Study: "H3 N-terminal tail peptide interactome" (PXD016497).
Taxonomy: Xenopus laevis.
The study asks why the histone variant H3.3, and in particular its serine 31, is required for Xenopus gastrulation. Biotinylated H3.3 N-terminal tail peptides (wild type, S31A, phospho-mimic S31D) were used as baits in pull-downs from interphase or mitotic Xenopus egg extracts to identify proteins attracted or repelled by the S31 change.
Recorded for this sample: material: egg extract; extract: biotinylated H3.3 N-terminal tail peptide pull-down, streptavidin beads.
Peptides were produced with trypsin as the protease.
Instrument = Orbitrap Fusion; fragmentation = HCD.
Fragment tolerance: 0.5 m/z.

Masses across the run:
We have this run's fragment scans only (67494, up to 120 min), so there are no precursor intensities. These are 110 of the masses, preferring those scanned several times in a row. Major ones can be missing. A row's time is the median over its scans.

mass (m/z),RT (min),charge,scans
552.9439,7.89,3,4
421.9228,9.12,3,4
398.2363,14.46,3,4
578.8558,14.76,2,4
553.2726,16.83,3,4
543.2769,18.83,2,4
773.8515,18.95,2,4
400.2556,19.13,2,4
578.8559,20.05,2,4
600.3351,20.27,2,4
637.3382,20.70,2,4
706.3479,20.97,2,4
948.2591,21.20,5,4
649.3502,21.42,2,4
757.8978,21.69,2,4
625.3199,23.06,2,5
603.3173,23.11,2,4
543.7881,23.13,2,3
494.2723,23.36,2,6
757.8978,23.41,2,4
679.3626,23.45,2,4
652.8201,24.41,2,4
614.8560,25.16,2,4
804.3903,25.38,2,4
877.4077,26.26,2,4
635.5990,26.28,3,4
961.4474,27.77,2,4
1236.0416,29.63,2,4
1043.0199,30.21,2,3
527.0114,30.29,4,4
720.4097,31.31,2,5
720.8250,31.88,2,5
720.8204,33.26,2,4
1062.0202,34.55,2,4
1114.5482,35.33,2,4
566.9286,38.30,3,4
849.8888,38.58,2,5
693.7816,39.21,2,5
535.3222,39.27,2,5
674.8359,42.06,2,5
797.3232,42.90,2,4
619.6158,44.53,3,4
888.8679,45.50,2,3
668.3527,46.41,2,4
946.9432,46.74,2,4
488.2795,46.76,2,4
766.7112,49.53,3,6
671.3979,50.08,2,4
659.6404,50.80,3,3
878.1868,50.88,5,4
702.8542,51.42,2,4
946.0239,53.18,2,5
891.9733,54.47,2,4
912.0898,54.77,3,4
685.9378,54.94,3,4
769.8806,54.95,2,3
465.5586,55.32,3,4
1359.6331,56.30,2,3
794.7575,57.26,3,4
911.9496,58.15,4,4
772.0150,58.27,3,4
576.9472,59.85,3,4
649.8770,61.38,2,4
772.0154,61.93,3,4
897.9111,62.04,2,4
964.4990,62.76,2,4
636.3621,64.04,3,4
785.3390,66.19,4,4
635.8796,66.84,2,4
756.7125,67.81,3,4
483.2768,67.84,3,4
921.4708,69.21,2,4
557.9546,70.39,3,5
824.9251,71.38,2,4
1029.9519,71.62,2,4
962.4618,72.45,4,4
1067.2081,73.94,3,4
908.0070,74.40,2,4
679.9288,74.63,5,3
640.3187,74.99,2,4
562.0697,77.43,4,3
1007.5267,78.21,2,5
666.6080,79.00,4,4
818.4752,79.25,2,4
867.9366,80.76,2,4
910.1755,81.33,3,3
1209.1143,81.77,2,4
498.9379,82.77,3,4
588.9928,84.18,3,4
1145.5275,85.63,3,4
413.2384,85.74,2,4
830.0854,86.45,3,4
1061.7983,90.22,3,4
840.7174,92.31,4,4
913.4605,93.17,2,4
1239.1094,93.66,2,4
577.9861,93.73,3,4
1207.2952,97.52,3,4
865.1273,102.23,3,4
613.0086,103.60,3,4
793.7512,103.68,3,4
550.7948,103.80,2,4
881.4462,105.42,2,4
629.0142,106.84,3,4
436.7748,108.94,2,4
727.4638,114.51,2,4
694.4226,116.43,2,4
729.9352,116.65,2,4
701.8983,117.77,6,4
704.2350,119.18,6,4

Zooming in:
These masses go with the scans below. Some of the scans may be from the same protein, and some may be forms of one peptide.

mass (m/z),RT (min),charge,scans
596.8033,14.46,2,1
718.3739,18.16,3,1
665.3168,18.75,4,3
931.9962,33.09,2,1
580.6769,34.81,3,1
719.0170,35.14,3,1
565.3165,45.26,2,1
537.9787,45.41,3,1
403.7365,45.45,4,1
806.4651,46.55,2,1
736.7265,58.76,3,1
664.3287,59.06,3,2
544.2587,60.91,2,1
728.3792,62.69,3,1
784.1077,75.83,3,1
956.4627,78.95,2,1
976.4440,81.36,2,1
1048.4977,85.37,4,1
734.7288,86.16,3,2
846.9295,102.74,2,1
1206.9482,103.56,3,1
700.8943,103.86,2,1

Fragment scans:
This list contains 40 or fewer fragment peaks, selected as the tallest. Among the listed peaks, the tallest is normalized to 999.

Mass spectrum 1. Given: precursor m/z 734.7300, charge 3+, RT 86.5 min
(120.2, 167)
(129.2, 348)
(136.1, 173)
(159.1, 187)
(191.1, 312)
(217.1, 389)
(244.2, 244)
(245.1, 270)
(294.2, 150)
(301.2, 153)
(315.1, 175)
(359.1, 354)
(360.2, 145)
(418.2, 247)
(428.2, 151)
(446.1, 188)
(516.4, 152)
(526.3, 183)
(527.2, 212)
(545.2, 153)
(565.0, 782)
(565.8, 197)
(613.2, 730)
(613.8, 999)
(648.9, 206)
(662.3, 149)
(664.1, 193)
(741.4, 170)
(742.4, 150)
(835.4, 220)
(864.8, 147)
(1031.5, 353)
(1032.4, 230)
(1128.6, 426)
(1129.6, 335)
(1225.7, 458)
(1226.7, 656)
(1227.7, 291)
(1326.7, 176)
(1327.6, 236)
Fragment annotation: {"Y immonium": 136.1, "a(2)": 191.1, "y(2)": 294.2, "y(6)(2+)": 418.2, "b(4)-NH3": 446.1, "y(8)(2+)": 516.4, "y(9)(2+)": 565.0, "y(10)(2+)": 613.2, "y(17)(3+)": 662.3, "y(11)(2+)": 664.1, "y(6)": 835.4, "y(8)": 1031.5, "y(8)+i": 1032.4, "y(9)": 1128.6, "y(9)+i": 1129.6, "y(10)": 1225.7, "y(11)": 1326.7}
Possible identities:
1. FAPFNSVITPPPVHYLQFK, strong, 90%
Protein: N-alpha-acetyltransferase 35, NatC auxiliary subunit (naa35.L, A0A974I4J2)

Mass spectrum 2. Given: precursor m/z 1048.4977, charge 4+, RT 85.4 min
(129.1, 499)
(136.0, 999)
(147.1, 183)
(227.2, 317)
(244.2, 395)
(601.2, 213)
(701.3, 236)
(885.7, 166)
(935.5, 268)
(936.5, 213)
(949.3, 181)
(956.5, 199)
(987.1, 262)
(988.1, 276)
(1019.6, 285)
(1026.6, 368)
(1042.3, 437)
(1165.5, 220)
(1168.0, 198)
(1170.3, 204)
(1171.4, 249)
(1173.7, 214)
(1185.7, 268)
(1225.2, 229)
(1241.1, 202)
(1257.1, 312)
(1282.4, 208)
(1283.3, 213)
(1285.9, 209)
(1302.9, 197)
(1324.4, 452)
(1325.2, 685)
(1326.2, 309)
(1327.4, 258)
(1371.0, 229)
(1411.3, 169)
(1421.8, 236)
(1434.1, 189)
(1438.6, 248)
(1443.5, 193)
Fragment annotation: -
Possible identities: no confident match

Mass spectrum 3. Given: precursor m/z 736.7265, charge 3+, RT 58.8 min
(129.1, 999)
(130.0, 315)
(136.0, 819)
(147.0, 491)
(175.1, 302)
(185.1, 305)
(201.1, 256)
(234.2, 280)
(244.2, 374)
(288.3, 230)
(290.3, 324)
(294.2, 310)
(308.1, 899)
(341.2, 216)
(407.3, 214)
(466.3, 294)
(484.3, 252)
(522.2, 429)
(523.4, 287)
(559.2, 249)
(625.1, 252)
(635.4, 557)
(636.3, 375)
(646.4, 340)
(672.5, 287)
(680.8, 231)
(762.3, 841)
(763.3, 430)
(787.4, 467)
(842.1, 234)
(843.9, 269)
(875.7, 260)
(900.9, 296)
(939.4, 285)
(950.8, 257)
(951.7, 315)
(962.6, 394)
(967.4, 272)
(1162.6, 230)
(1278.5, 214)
Fragment annotation: {"y(1)-H2O": 129.1, "y(1)": 147.0, "y(2)": 234.2, "b(3)": 308.1, "b(4)": 407.3, "b(9)(2+)": 466.3, "b(5)": 522.2, "b(11)(2+)": 559.2, "b(6)": 635.4, "y(7)": 762.3, "y(7)+i": 763.3, "y(15)(2+)": 787.4, "y(16)(2+)": 843.9, "y(18)(2+)": 950.8, "y(9)": 962.6, "y(11)": 1162.6}
Possible identities:
1. GIHVDIPAKDAESLGPFQVSK, very strong, 99%
Protein: Electron transfer flavoprotein subunit beta (XELAEV_18036318mg, A0A974HDC5)

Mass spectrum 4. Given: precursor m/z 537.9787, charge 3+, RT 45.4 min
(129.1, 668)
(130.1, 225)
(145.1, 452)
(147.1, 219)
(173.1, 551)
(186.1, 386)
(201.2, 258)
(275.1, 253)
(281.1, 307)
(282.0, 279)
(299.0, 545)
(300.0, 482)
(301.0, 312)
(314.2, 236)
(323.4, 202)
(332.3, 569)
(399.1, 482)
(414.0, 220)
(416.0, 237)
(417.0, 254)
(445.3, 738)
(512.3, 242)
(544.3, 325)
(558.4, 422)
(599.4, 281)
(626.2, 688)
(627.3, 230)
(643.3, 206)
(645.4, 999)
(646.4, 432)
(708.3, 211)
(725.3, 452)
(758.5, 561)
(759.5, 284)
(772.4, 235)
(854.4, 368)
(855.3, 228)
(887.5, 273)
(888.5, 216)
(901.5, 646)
Fragment annotation: {"y(1)-H2O": 129.1, "y(1)": 147.1, "y(2)": 275.1, "y(3)-H2O": 314.2, "y(6)(2+)": 323.4, "y(3)": 332.3, "b(3)": 399.1, "y(4)": 445.3, "b(4)": 512.3, "y(5)": 558.4, "b(5)": 626.2, "y(6)": 645.4, "y(6)+i": 646.4, "b(6)-NH3": 708.3, "b(6)": 725.3, "y(7)": 758.5, "y(7)+i": 759.5, "b(7)": 854.4, "b(7)+i": 855.3, "y(8)": 887.5}
Possible identities:
1. FNHINVELSLLGKK, very strong, 99%
Protein: Large ribosomal subunit protein uL6 (LOC108706570, A0A8J0TZY3)

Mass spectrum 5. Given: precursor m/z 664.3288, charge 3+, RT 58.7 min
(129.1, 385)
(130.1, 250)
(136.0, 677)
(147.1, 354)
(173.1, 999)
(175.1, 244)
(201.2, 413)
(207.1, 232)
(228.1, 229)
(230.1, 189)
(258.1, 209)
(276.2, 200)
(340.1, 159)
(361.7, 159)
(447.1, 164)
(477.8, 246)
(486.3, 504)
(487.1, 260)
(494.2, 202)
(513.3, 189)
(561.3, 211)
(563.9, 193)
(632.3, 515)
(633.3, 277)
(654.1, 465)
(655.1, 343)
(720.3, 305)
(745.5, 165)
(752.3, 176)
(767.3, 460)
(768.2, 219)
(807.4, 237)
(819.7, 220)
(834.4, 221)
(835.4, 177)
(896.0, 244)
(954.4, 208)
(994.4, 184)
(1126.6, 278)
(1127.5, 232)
Fragment annotation: {"y(1)-H2O": 129.1, "Y immonium": 136.0, "y(1)": 147.1, "y(2)-H2O": 258.1, "y(2)": 276.2, "y(4)": 486.3, "y(5)": 633.3, "y(6)": 720.3, "b(6)": 767.3, "b(6)+i": 768.2, "y(7)": 834.4, "b(8)": 994.4}
Possible identities:
1. EMHQQLLNYNSFPLEK, very strong, 99%
Protein: Maestro heat-like repeat-containing protein family member 1 (mroh1.S, A0A974CKF9)

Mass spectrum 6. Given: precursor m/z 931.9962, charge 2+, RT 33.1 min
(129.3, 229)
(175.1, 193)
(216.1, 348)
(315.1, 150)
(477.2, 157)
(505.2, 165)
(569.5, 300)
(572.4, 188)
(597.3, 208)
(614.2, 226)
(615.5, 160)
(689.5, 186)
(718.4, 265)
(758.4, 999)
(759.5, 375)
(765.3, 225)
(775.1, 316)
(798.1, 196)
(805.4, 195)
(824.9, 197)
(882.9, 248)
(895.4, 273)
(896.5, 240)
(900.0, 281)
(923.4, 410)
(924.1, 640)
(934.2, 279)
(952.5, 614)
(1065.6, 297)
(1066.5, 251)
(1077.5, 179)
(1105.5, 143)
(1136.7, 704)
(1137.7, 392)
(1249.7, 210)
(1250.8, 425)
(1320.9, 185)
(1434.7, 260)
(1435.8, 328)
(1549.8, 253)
Fragment annotation: {"y(1)": 175.1, "b(2)": 216.1, "b(3)": 315.1, "y(5)": 477.2, "b(7)-NH3": 597.3, "b(7)": 614.2, "y(15)(2+)": 689.5, "y(16)(2+)": 718.4, "y(8)": 758.4, "y(8)+i": 759.5, "y(17)(2+)": 775.1, "y(18)(2+)": 824.9, "y(9)": 895.4, "precursor-H2O(2+)": 923.4, "y(10)": 952.5, "y(11)": 1065.6, "y(11)+i": 1066.5, "b(12)": 1105.5, "y(12)": 1136.7, "y(12)+i": 1137.7, "y(13)": 1249.7, "y(14)": 1320.9, "y(16)": 1434.7}
Possible identities:
1. TNVNGGAIALGHPLAASGSR, very strong, 99%
Protein: Acaa2-prov protein (acaa2.L, Q7ZTL1)

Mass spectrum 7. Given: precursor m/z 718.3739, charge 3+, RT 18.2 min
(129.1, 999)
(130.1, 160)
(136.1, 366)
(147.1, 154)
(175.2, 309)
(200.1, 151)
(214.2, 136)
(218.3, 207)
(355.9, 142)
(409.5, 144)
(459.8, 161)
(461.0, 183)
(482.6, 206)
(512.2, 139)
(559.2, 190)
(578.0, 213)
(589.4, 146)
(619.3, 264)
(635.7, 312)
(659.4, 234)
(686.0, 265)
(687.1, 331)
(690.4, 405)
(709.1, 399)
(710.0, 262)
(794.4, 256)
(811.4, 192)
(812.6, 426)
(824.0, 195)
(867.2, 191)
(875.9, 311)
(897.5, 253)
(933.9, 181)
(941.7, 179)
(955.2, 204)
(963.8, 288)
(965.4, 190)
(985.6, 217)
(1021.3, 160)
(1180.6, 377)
Fragment annotation: {"y(1)-H2O": 129.1, "y(1)": 147.1, "y(2)-H2O": 200.1, "y(2)": 218.3, "b(6)": 589.4, "b(13)(2+)": 686.0, "y(15)(2+)": 811.4, "y(16)-H2O(2+)": 867.2, "y(16)(2+)": 875.9, "y(8)": 897.5, "y(17)(2+)": 941.7, "y(11)": 1180.6}
Possible identities:
1. LASMEGQQKPSVNVSHLEAK, very strong, 99%
Protein: Cingulin (cgn, Q9PTD7)

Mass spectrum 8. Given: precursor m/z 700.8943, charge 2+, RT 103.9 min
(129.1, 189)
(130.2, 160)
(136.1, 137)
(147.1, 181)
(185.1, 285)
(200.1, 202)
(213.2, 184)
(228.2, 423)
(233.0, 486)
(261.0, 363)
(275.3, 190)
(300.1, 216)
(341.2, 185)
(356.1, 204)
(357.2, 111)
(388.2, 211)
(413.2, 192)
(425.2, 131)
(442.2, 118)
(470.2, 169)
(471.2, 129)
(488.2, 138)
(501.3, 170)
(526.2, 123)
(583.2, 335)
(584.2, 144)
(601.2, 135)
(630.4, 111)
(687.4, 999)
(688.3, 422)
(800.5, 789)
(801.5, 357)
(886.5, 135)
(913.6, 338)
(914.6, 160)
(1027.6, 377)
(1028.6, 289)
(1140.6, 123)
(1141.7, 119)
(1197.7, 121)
Fragment annotation: {"y(1)-H2O": 129.1, "y(1)": 147.1, "a(2)": 233.0, "b(2)": 261.0, "y(2)": 275.3, "b(3)-H2O": 356.1, "y(3)": 388.2, "b(4)-H2O": 470.2, "b(4)": 488.2, "y(4)": 501.3, "b(5)-H2O": 583.2, "b(5)": 601.2, "y(5)": 630.4, "y(6)": 687.4, "y(6)+i": 688.3, "y(7)": 800.5, "y(7)+i": 801.5, "y(8)": 913.6, "y(8)+i": 914.6, "y(9)": 1027.6, "y(9)+i": 1028.6, "y(10)": 1140.6}
Possible identities:
1. EMLNLIGELLQK, very strong, 99%
Protein: protein-histidine N-methyltransferase (XELAEV_18041266mg, A0A974C325)

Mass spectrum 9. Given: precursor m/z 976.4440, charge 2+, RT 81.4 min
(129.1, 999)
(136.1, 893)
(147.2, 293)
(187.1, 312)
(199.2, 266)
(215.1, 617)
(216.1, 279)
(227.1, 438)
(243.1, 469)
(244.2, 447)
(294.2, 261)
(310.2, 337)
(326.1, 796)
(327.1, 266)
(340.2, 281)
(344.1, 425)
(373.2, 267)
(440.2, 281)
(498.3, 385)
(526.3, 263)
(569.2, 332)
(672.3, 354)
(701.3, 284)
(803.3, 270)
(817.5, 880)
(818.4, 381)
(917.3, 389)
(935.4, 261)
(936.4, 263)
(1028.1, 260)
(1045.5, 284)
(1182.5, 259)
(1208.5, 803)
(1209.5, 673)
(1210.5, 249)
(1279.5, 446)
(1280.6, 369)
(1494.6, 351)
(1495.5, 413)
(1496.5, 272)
Fragment annotation: {"y(1)-H2O": 129.1, "Y immonium": 136.1, "y(1)": 147.2, "a(2)": 215.1, "b(2)": 243.1, "y(2)": 310.2, "b(3)-H2O": 326.1, "b(3)": 344.1, "y(4)": 498.3, "b(5)-H2O": 526.3, "y(5)": 569.2, "b(6) or y(6)": 672.3, "y(7)": 803.3, "y(8)": 917.3, "y(9)": 1045.5, "y(10)": 1208.5, "y(10)+i": 1209.5, "y(11)": 1279.5, "y(11)+i": 1280.6, "y(13)": 1494.6}
Possible identities:
1. EITLSQAYQNMCAGMYK selected as M+1, very strong, 99%
Protein: N-alpha-acetyltransferase 35, NatC auxiliary subunit (naa35.L, A0A974I4J2)

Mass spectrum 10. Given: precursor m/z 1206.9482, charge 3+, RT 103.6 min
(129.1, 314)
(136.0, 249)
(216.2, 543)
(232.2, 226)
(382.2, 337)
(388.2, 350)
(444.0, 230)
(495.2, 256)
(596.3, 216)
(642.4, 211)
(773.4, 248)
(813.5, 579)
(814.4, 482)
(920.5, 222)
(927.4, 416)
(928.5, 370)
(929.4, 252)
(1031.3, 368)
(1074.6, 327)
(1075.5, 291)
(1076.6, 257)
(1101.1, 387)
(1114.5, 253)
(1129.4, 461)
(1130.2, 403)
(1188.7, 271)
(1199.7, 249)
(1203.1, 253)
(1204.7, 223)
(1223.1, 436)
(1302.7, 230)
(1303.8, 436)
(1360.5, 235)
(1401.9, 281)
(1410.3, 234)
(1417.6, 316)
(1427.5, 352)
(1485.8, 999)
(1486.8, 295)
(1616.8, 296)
Fragment annotation: {"Y immonium": 136.0, "y(2)": 232.2, "y(4)": 388.2, "y(14)(2+)": 773.4, "y(8)": 813.5, "y(9)": 928.5, "y(9)+i": 929.4, "y(10)": 1075.5, "y(20)(2+)": 1101.1, "y(21)(2+)": 1129.4, "y(11)": 1188.7, "y(12)": 1303.8, "b(12)": 1360.5, "b(13)": 1417.6}
Possible identities:
1. LNSKPQELTDAYGPPSNFLEIDIFN[Deamidated]PQTVGVGR selected as M+1, moderate, 65%
2. LNSKPQELTDAYGPPSNFLEIDIFNPQ[Deamidated]TVGVGR selected as M+1, very weak, 15%
3. LNSKPQELTDAYGPPSNFLEIDIFNPQTVGVGR selected as M+2, very weak, 10%
Deamidation and a 13C precursor both add about 1 Da.
Protein: PX domain-containing protein (XELAEV_18038681mg, A0A974H7I7)

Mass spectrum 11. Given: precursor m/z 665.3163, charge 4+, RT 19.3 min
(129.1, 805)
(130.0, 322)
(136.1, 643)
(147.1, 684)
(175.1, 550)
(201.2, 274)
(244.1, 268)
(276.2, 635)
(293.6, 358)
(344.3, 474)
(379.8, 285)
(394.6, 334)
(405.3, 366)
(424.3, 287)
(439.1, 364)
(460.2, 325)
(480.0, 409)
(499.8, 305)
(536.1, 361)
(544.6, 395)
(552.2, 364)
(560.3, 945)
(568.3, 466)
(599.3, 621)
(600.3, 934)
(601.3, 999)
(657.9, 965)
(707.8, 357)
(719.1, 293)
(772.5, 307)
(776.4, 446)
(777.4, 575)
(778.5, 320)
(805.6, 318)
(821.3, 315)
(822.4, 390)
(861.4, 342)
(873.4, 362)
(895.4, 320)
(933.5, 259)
Fragment annotation: {"y(1)": 175.1, "y(2)": 276.2, "b(7)-H2O(2+)": 379.8, "y(3)": 405.3, "y(11)(3+)": 439.1, "y(11)(2+)": 657.9, "b(7)": 776.4, "y(7)": 873.4}
Possible identities:
1. HHNQSTAINLNNPESQSMHLETR, strong, 85%
Protein: Eukaryotic translation initiation factor 3 subunit A (eif3a, A2VD00)

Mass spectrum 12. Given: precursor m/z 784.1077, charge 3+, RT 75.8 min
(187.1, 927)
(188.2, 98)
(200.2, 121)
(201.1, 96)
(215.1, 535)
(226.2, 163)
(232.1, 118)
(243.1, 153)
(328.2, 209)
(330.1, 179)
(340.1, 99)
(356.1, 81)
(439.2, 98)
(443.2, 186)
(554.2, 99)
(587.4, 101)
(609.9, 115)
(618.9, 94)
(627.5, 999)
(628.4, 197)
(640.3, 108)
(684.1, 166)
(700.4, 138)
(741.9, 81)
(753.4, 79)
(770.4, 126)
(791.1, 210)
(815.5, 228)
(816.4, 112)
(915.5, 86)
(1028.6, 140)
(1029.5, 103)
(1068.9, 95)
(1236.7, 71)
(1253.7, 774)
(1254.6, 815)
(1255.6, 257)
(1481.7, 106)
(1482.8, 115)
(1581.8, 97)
Fragment annotation: {"a(2)": 187.1, "b(2)": 215.1, "y(2)": 232.1, "b(3)": 328.2, "y(5)": 587.4, "y(11)(2+)": 627.5, "b(6)-NH3": 640.3, "y(12)(2+)": 684.1, "y(6)": 700.4, "b(7)-NH3": 753.4, "b(7)": 770.4, "y(14)(2+)": 791.1, "y(7)": 815.5, "y(7)+i": 816.4, "y(9)": 1028.6, "y(9)+i": 1029.5, "y(19)(2+)": 1068.9, "y(11)-NH3": 1236.7, "y(11)": 1253.7, "y(13)": 1481.7, "y(13)+i": 1482.8}
Possible identities:
1. TILSNQIVDIPQNVDINLKGR, very strong, 99%
Protein: Large ribosomal subunit protein uL6 (LOC108706570, A0A8J0TZY3)

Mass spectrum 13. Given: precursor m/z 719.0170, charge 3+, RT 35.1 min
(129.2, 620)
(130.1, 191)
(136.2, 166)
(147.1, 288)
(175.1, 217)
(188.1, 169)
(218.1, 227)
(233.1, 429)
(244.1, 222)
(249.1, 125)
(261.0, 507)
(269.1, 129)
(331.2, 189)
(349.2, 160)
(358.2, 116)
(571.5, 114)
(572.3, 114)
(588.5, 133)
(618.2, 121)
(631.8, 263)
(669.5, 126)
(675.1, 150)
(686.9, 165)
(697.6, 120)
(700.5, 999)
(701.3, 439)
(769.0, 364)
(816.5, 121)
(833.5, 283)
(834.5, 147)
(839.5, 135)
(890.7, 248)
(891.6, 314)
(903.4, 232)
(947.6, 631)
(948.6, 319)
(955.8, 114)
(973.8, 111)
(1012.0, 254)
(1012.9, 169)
Fragment annotation: {"y(1)-H2O": 129.2, "y(1)": 147.1, "y(3)(2+)": 175.1, "y(2)": 218.1, "a(2)": 233.1, "b(2)": 261.0, "y(3)-H2O": 331.2, "y(3)": 349.2, "b(5)": 618.2, "y(17)(3+)": 675.1, "y(12)(2+)": 700.5, "y(13)(2+)": 769.0, "y(14)(2+)": 833.5, "b(14)(2+)": 839.5, "y(15)(2+)": 890.7, "b(15)(2+) or y(8)-H2O": 903.4, "y(16)(2+)": 947.6, "y(17)(2+)": 1012.0}
Possible identities:
1. MELDEHPRPQTTLEQMAK selected as M+1, very strong, 99%
Protein: Acaa2-prov protein (acaa2.L, Q7ZTL1)

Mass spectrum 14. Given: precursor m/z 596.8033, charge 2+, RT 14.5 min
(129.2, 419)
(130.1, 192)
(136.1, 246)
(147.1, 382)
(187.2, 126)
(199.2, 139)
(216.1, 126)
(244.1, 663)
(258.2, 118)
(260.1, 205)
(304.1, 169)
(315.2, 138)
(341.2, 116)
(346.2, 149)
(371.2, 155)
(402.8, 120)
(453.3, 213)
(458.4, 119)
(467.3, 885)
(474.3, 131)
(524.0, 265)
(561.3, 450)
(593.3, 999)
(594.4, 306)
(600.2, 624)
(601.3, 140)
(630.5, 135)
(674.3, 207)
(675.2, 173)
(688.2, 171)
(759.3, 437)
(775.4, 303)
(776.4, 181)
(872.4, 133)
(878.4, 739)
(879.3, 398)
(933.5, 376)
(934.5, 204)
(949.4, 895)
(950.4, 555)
Fragment annotation: {"y(1)": 147.1, "a(3)": 216.1, "b(3)": 244.1, "b(4)": 315.2, "y(3)": 346.2, "y(4)": 474.3, "y(5)": 561.3, "y(6)": 674.3, "y(7)": 775.4, "y(7)+i": 776.4, "y(8)": 878.4, "y(8)+i": 879.3, "y(9)": 949.4, "y(9)+i": 950.4}
Possible identities:
1. SGVACTLSQAQK, very strong, 99%
Protein: Large ribosomal subunit protein uL6 (LOC108706570, A0A8J0TZY3)

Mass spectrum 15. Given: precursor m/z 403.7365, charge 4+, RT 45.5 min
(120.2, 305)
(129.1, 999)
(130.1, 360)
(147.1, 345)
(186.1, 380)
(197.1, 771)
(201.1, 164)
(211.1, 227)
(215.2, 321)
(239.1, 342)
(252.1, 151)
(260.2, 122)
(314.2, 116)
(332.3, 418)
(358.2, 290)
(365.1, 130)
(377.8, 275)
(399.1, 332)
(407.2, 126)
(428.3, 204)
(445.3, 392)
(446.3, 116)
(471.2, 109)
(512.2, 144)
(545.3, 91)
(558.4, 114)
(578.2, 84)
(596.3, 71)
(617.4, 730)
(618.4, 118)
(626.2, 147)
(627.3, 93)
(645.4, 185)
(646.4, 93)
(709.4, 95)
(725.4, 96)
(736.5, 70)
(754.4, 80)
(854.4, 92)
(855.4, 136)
Same neutral mass as scan 4, at another charge and at about the same time. The peaks in common include scan 4's b(5), b(6), b(7), y(1), y(3), y(4), y(5) and y(6).
Fragment annotation: {"F immonium": 120.2, "y(1)-H2O": 129.1, "y(1)": 147.1, "y(3)": 332.3, "b(3)": 399.1, "y(4)": 445.3, "y(4)+i": 446.3, "b(4)": 512.2, "y(5)": 558.4, "b(5)": 626.2, "y(6)": 645.4, "y(6)+i": 646.4, "b(6)": 725.4, "b(7)": 854.4}
Possible identities:
1. FNHINVELSLLGKK, very strong, 99%
Protein: Large ribosomal subunit protein uL6 (LOC108706570, A0A8J0TZY3)

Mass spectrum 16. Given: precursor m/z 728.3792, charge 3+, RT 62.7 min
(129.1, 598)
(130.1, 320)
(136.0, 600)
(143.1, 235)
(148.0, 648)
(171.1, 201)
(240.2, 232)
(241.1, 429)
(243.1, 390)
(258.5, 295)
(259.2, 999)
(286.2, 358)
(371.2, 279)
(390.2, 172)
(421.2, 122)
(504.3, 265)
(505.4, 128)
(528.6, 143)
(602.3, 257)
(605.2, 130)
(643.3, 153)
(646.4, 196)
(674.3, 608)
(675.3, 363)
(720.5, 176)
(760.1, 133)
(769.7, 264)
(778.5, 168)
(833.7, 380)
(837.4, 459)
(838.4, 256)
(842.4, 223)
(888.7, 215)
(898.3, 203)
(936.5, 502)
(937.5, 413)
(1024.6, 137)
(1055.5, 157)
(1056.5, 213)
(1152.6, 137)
Fragment annotation: {"Y immonium": 136.0, "y(1)": 148.0, "b(3)-H2O": 371.2, "y(3)": 390.2, "b(4)": 504.3, "y(5) or a(6)": 646.4, "b(6)": 674.3, "b(14)(2+)": 769.7, "b(15)(2+)": 833.7, "b(7)": 837.4, "b(7)+i": 838.4, "y(16)(2+)": 898.3, "b(8)": 936.5, "b(10)": 1152.6}
Possible identities:
1. KFLDGIYVSEKGTVQQLEE, very strong, 99%
Protein: Large ribosomal subunit protein uL6 (LOC108706570, A0A8J0TZY3)

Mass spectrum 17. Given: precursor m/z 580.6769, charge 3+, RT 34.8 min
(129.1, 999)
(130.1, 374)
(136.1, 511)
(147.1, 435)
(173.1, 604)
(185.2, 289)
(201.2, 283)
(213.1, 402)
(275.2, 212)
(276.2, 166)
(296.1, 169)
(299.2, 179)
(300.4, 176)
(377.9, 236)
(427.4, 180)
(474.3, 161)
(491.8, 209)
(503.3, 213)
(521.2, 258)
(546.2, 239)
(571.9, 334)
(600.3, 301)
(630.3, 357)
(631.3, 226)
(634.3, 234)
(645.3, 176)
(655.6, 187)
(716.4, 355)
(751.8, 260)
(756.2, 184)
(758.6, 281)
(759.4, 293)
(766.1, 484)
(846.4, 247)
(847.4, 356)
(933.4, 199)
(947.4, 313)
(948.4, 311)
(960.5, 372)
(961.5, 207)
Against scan 4, the neutral mass is about 128.09 Da heavier. The peaks in common include that scan's y(1), y(2), y(6) and y(7).
Fragment annotation: {"y(1)-H2O": 129.1, "y(1)": 147.1, "y(2)": 275.2, "b(6)(2+)": 377.9, "b(7)(2+)": 427.4, "b(8)(2+)": 491.8, "y(6)": 645.3, "y(7)": 758.6}
Possible identities:
1. KFNHINVELSLLGKK, strong, 90%
Protein: Large ribosomal subunit protein uL6 (LOC108706570, A0A8J0TZY3)

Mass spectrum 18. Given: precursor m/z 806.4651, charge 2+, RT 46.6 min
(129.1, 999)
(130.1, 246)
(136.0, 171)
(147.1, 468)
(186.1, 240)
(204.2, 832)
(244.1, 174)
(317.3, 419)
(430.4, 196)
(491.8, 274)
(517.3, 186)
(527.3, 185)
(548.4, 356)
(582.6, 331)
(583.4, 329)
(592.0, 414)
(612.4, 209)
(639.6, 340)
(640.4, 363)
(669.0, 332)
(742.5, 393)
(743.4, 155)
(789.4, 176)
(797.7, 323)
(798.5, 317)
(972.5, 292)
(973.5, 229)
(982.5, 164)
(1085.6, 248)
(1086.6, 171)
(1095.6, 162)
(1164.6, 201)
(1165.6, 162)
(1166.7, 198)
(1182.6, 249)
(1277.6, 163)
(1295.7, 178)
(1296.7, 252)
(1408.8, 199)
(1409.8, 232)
Relative to scan 17, the neutral mass is about 128.09 Da lighter. The peaks in common include scan 17's b(8)(2+) and y(1). Shifted by that mass: that scan's y(6) to 517.3 (y(5) here).
Fragment annotation: {"y(1)-H2O": 129.1, "y(1)": 147.1, "y(2)-H2O": 186.1, "y(2)": 204.2, "y(3)": 317.3, "y(4)": 430.4, "b(8)(2+)": 491.8, "y(5)": 517.3, "b(4)": 527.3, "b(9)(2+)": 548.4, "b(10)(2+)": 592.0, "a(5) or y(6)-H2O": 612.4, "b(5)": 640.4, "y(12)(2+)": 669.0, "y(13)(2+)": 742.5, "precursor-H2O(2+)": 797.7, "y(9)": 972.5, "y(9)+i": 973.5, "b(8)": 982.5, "y(10)": 1085.6, "y(10)+i": 1086.6, "b(9)": 1095.6, "b(10)-H2O": 1164.6, "b(10)": 1182.6, "b(11)-H2O": 1277.6, "b(11)": 1295.7, "b(12)": 1408.8}
Possible identities:
1. KFNHINVELSLLGK, very strong, 99%
Protein: Large ribosomal subunit protein uL6 (LOC108706570, A0A8J0TZY3)

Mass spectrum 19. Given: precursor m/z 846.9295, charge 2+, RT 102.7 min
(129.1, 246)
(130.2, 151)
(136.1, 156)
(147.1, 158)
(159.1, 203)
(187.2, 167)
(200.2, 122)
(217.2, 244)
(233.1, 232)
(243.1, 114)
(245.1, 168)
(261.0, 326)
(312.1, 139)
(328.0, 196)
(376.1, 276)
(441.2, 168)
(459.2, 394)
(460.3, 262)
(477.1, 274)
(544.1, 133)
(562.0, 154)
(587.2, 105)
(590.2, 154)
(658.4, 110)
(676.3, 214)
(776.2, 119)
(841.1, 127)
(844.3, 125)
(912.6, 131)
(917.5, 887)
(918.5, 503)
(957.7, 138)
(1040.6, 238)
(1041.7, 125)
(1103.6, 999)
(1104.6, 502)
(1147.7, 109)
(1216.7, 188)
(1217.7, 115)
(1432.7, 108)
Fragment annotation: {"y(1)-H2O": 129.1, "y(1)": 147.1, "W immonium": 159.1, "a(2)": 233.1, "y(2)-NH3 or b(2)-H2O": 243.1, "b(2)": 261.0, "b(3)": 376.1, "y(9)(2+) or b(4)-H2O": 459.2, "y(4)": 460.3, "b(4)": 477.1, "b(5)": 590.2, "y(6)-H2O": 658.4, "y(6)": 676.3, "b(6)": 776.2, "y(9)": 917.5, "y(9)+i": 918.5, "y(10)": 1103.6, "y(10)+i": 1104.6, "y(11)": 1216.7, "y(11)+i": 1217.7, "y(13)": 1432.7}
Possible identities:
1. MEDTLWAGLTDSLIK, very strong, 99%
Protein: Acaa2-prov protein (acaa2.L, Q7ZTL1)

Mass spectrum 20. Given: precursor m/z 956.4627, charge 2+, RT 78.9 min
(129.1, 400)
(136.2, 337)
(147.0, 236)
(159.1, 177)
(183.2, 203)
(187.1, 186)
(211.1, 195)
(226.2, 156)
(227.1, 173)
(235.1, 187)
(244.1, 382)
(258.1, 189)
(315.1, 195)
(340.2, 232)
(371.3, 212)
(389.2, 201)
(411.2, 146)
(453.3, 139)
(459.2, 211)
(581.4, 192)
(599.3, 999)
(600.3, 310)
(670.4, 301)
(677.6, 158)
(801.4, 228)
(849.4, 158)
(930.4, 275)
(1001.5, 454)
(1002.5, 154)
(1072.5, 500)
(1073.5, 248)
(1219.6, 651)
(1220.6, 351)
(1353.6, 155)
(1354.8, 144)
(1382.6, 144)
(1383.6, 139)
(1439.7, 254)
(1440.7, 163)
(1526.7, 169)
Fragment annotation: {"y(1)-H2O": 129.1, "Y immonium": 136.2, "y(1)": 147.0, "y(3)": 389.2, "y(5)-H2O": 581.4, "y(5)": 599.3, "y(5)+i": 600.3, "y(6)": 670.4, "y(7)": 801.4, "y(8)": 930.4, "y(9)": 1001.5, "y(9)+i": 1002.5, "y(10)": 1072.5, "y(10)+i": 1073.5, "y(11)": 1219.6, "y(11)+i": 1220.6, "y(12)": 1382.6, "y(12)+i": 1383.6, "y(13)": 1439.7, "y(13)+i": 1440.7, "y(14)": 1526.7}
Possible identities:
1. AAQDSGYFAAEMAPIELK, very strong, 99%
Protein: Acaa2-prov protein (acaa2.L, Q7ZTL1)

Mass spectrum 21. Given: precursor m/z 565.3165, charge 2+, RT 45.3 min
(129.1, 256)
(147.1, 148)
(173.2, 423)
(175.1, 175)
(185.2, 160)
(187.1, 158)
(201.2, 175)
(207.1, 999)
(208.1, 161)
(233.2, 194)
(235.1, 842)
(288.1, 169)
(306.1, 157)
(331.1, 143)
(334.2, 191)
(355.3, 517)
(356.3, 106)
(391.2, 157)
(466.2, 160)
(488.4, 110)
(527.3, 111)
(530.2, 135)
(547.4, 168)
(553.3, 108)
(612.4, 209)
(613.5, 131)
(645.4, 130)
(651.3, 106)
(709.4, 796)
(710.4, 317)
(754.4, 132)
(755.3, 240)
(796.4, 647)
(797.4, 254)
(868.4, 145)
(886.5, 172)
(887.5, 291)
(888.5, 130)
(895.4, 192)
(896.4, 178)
Fragment annotation: {"y(1)-H2O": 129.1, "y(1)": 147.1, "a(2)": 207.1, "b(2)": 235.1, "a(3)": 306.1, "y(3)": 331.1, "b(3)": 334.2, "y(7)(2+)": 355.3, "y(6)": 612.4, "y(7)": 709.4, "y(7)+i": 710.4, "y(8)": 796.4, "y(8)+i": 797.4, "b(9)-H2O": 868.4, "b(9)": 886.5, "y(9)": 895.4}
Possible identities:
1. SFVSPPALSPK, very strong, 99%
Protein: N-alpha-acetyltransferase 35, NatC auxiliary subunit (naa35.L, A0A974I4J2)

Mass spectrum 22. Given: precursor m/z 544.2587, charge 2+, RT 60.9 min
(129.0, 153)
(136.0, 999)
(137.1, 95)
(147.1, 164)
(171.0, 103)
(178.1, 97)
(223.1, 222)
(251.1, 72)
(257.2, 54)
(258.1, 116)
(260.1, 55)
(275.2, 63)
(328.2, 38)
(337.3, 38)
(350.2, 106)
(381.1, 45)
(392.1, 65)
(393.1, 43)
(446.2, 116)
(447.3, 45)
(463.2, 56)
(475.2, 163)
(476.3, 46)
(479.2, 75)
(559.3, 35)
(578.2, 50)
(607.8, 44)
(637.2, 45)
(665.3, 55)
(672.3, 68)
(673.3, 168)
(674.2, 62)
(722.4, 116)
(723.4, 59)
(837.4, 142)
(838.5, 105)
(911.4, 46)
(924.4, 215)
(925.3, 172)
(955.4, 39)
Fragment annotation: {"y(1)-H2O": 129.0, "y(1)": 147.1, "a(2)": 223.1, "b(2)": 251.1, "y(2)": 260.1, "y(3)": 446.2, "y(3)+i": 447.3, "y(5)": 722.4, "y(5)+i": 723.4, "y(6)": 837.4, "y(7)": 924.4}
Possible identities:
1. YSDFEWLK, very strong, 99%
Protein: PX domain-containing protein (XELAEV_18038681mg, A0A974H7I7)

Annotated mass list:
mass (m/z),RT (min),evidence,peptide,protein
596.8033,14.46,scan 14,SGVACTLSQAQK,Large ribosomal subunit protein uL6 (A0A8J0TZY3)
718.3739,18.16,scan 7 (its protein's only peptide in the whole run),LASMEGQQKPSVNVSHLEAK,cgn (rests on one peptide)
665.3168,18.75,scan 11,HHNQSTAINLNNPESQSMHLETR,eif3a
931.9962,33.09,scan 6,TNVNGGAIALGHPLAASGSR,acaa2.L
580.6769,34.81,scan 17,KFNHINVELSLLGKK,Large ribosomal subunit protein uL6 (A0A8J0TZY3)
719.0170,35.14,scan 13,MELDEHPRPQTTLEQMAK selected as M+1,acaa2.L
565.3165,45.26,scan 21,SFVSPPALSPK,naa35.L
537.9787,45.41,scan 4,FNHINVELSLLGKK,Large ribosomal subunit protein uL6 (A0A8J0TZY3)
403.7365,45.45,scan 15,FNHINVELSLLGKK,Large ribosomal subunit protein uL6 (A0A8J0TZY3)
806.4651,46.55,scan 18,KFNHINVELSLLGK,Large ribosomal subunit protein uL6 (A0A8J0TZY3)
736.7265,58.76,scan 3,GIHVDIPAKDAESLGPFQVSK,Electron transfer flavoprotein subunit beta (A0A974HDC5)
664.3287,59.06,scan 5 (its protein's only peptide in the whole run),EMHQQLLNYNSFPLEK,mroh1.S (rests on one peptide)
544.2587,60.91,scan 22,YSDFEWLK,PX domain-containing protein (A0A974H7I7)
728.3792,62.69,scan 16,KFLDGIYVSEKGTVQQLEE,Large ribosomal subunit protein uL6 (A0A8J0TZY3)
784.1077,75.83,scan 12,TILSNQIVDIPQNVDINLKGR,Large ribosomal subunit protein uL6 (A0A8J0TZY3)
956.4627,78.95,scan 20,AAQDSGYFAAEMAPIELK,acaa2.L
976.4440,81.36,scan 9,EITLSQAYQNMCAGMYK selected as M+1,naa35.L
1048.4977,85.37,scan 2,unlabelled,-
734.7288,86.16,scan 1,FAPFNSVITPPPVHYLQFK,naa35.L
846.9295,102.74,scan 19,MEDTLWAGLTDSLIK,acaa2.L
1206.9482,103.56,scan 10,LNSKPQELTDAYGPPSNFLEIDIFN[Deamidated]PQTVGVGR selected as M+1 (uncertain),PX domain-containing protein (A0A974H7I7)
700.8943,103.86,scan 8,EMLNLIGELLQK,protein-histidine N-methyltransferase (A0A974C325)

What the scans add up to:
- Scans 1, 9 and 21: 3 peptides of N-alpha-acetyltransferase 35, NatC auxiliary subunit (naa35.L, A0A974I4J2). These scans cover residues 398-408, 575-591 and 620-638 of its 725 residues.
- Scans 4, 12, 14, 15, 16, 17 and 18: 6 peptides of Large ribosomal subunit protein uL6 (LOC108706570, A0A8J0TZY3). These scans cover residues 3-23, 37-51, 130-141 and 174-192 of its 192 residues.
- Scans 6, 13, 19 and 20: 4 peptides of Acaa2-prov protein (acaa2.L, Q7ZTL1). These scans cover residues 144-158, 192-209, 217-234 and 341-360 of its 397 residues.
- Scans 10 and 22: 2 peptides of PX domain-containing protein (XELAEV_18038681mg, A0A974H7I7). These scans cover residues 106-138 and 166-173 of its 256 residues.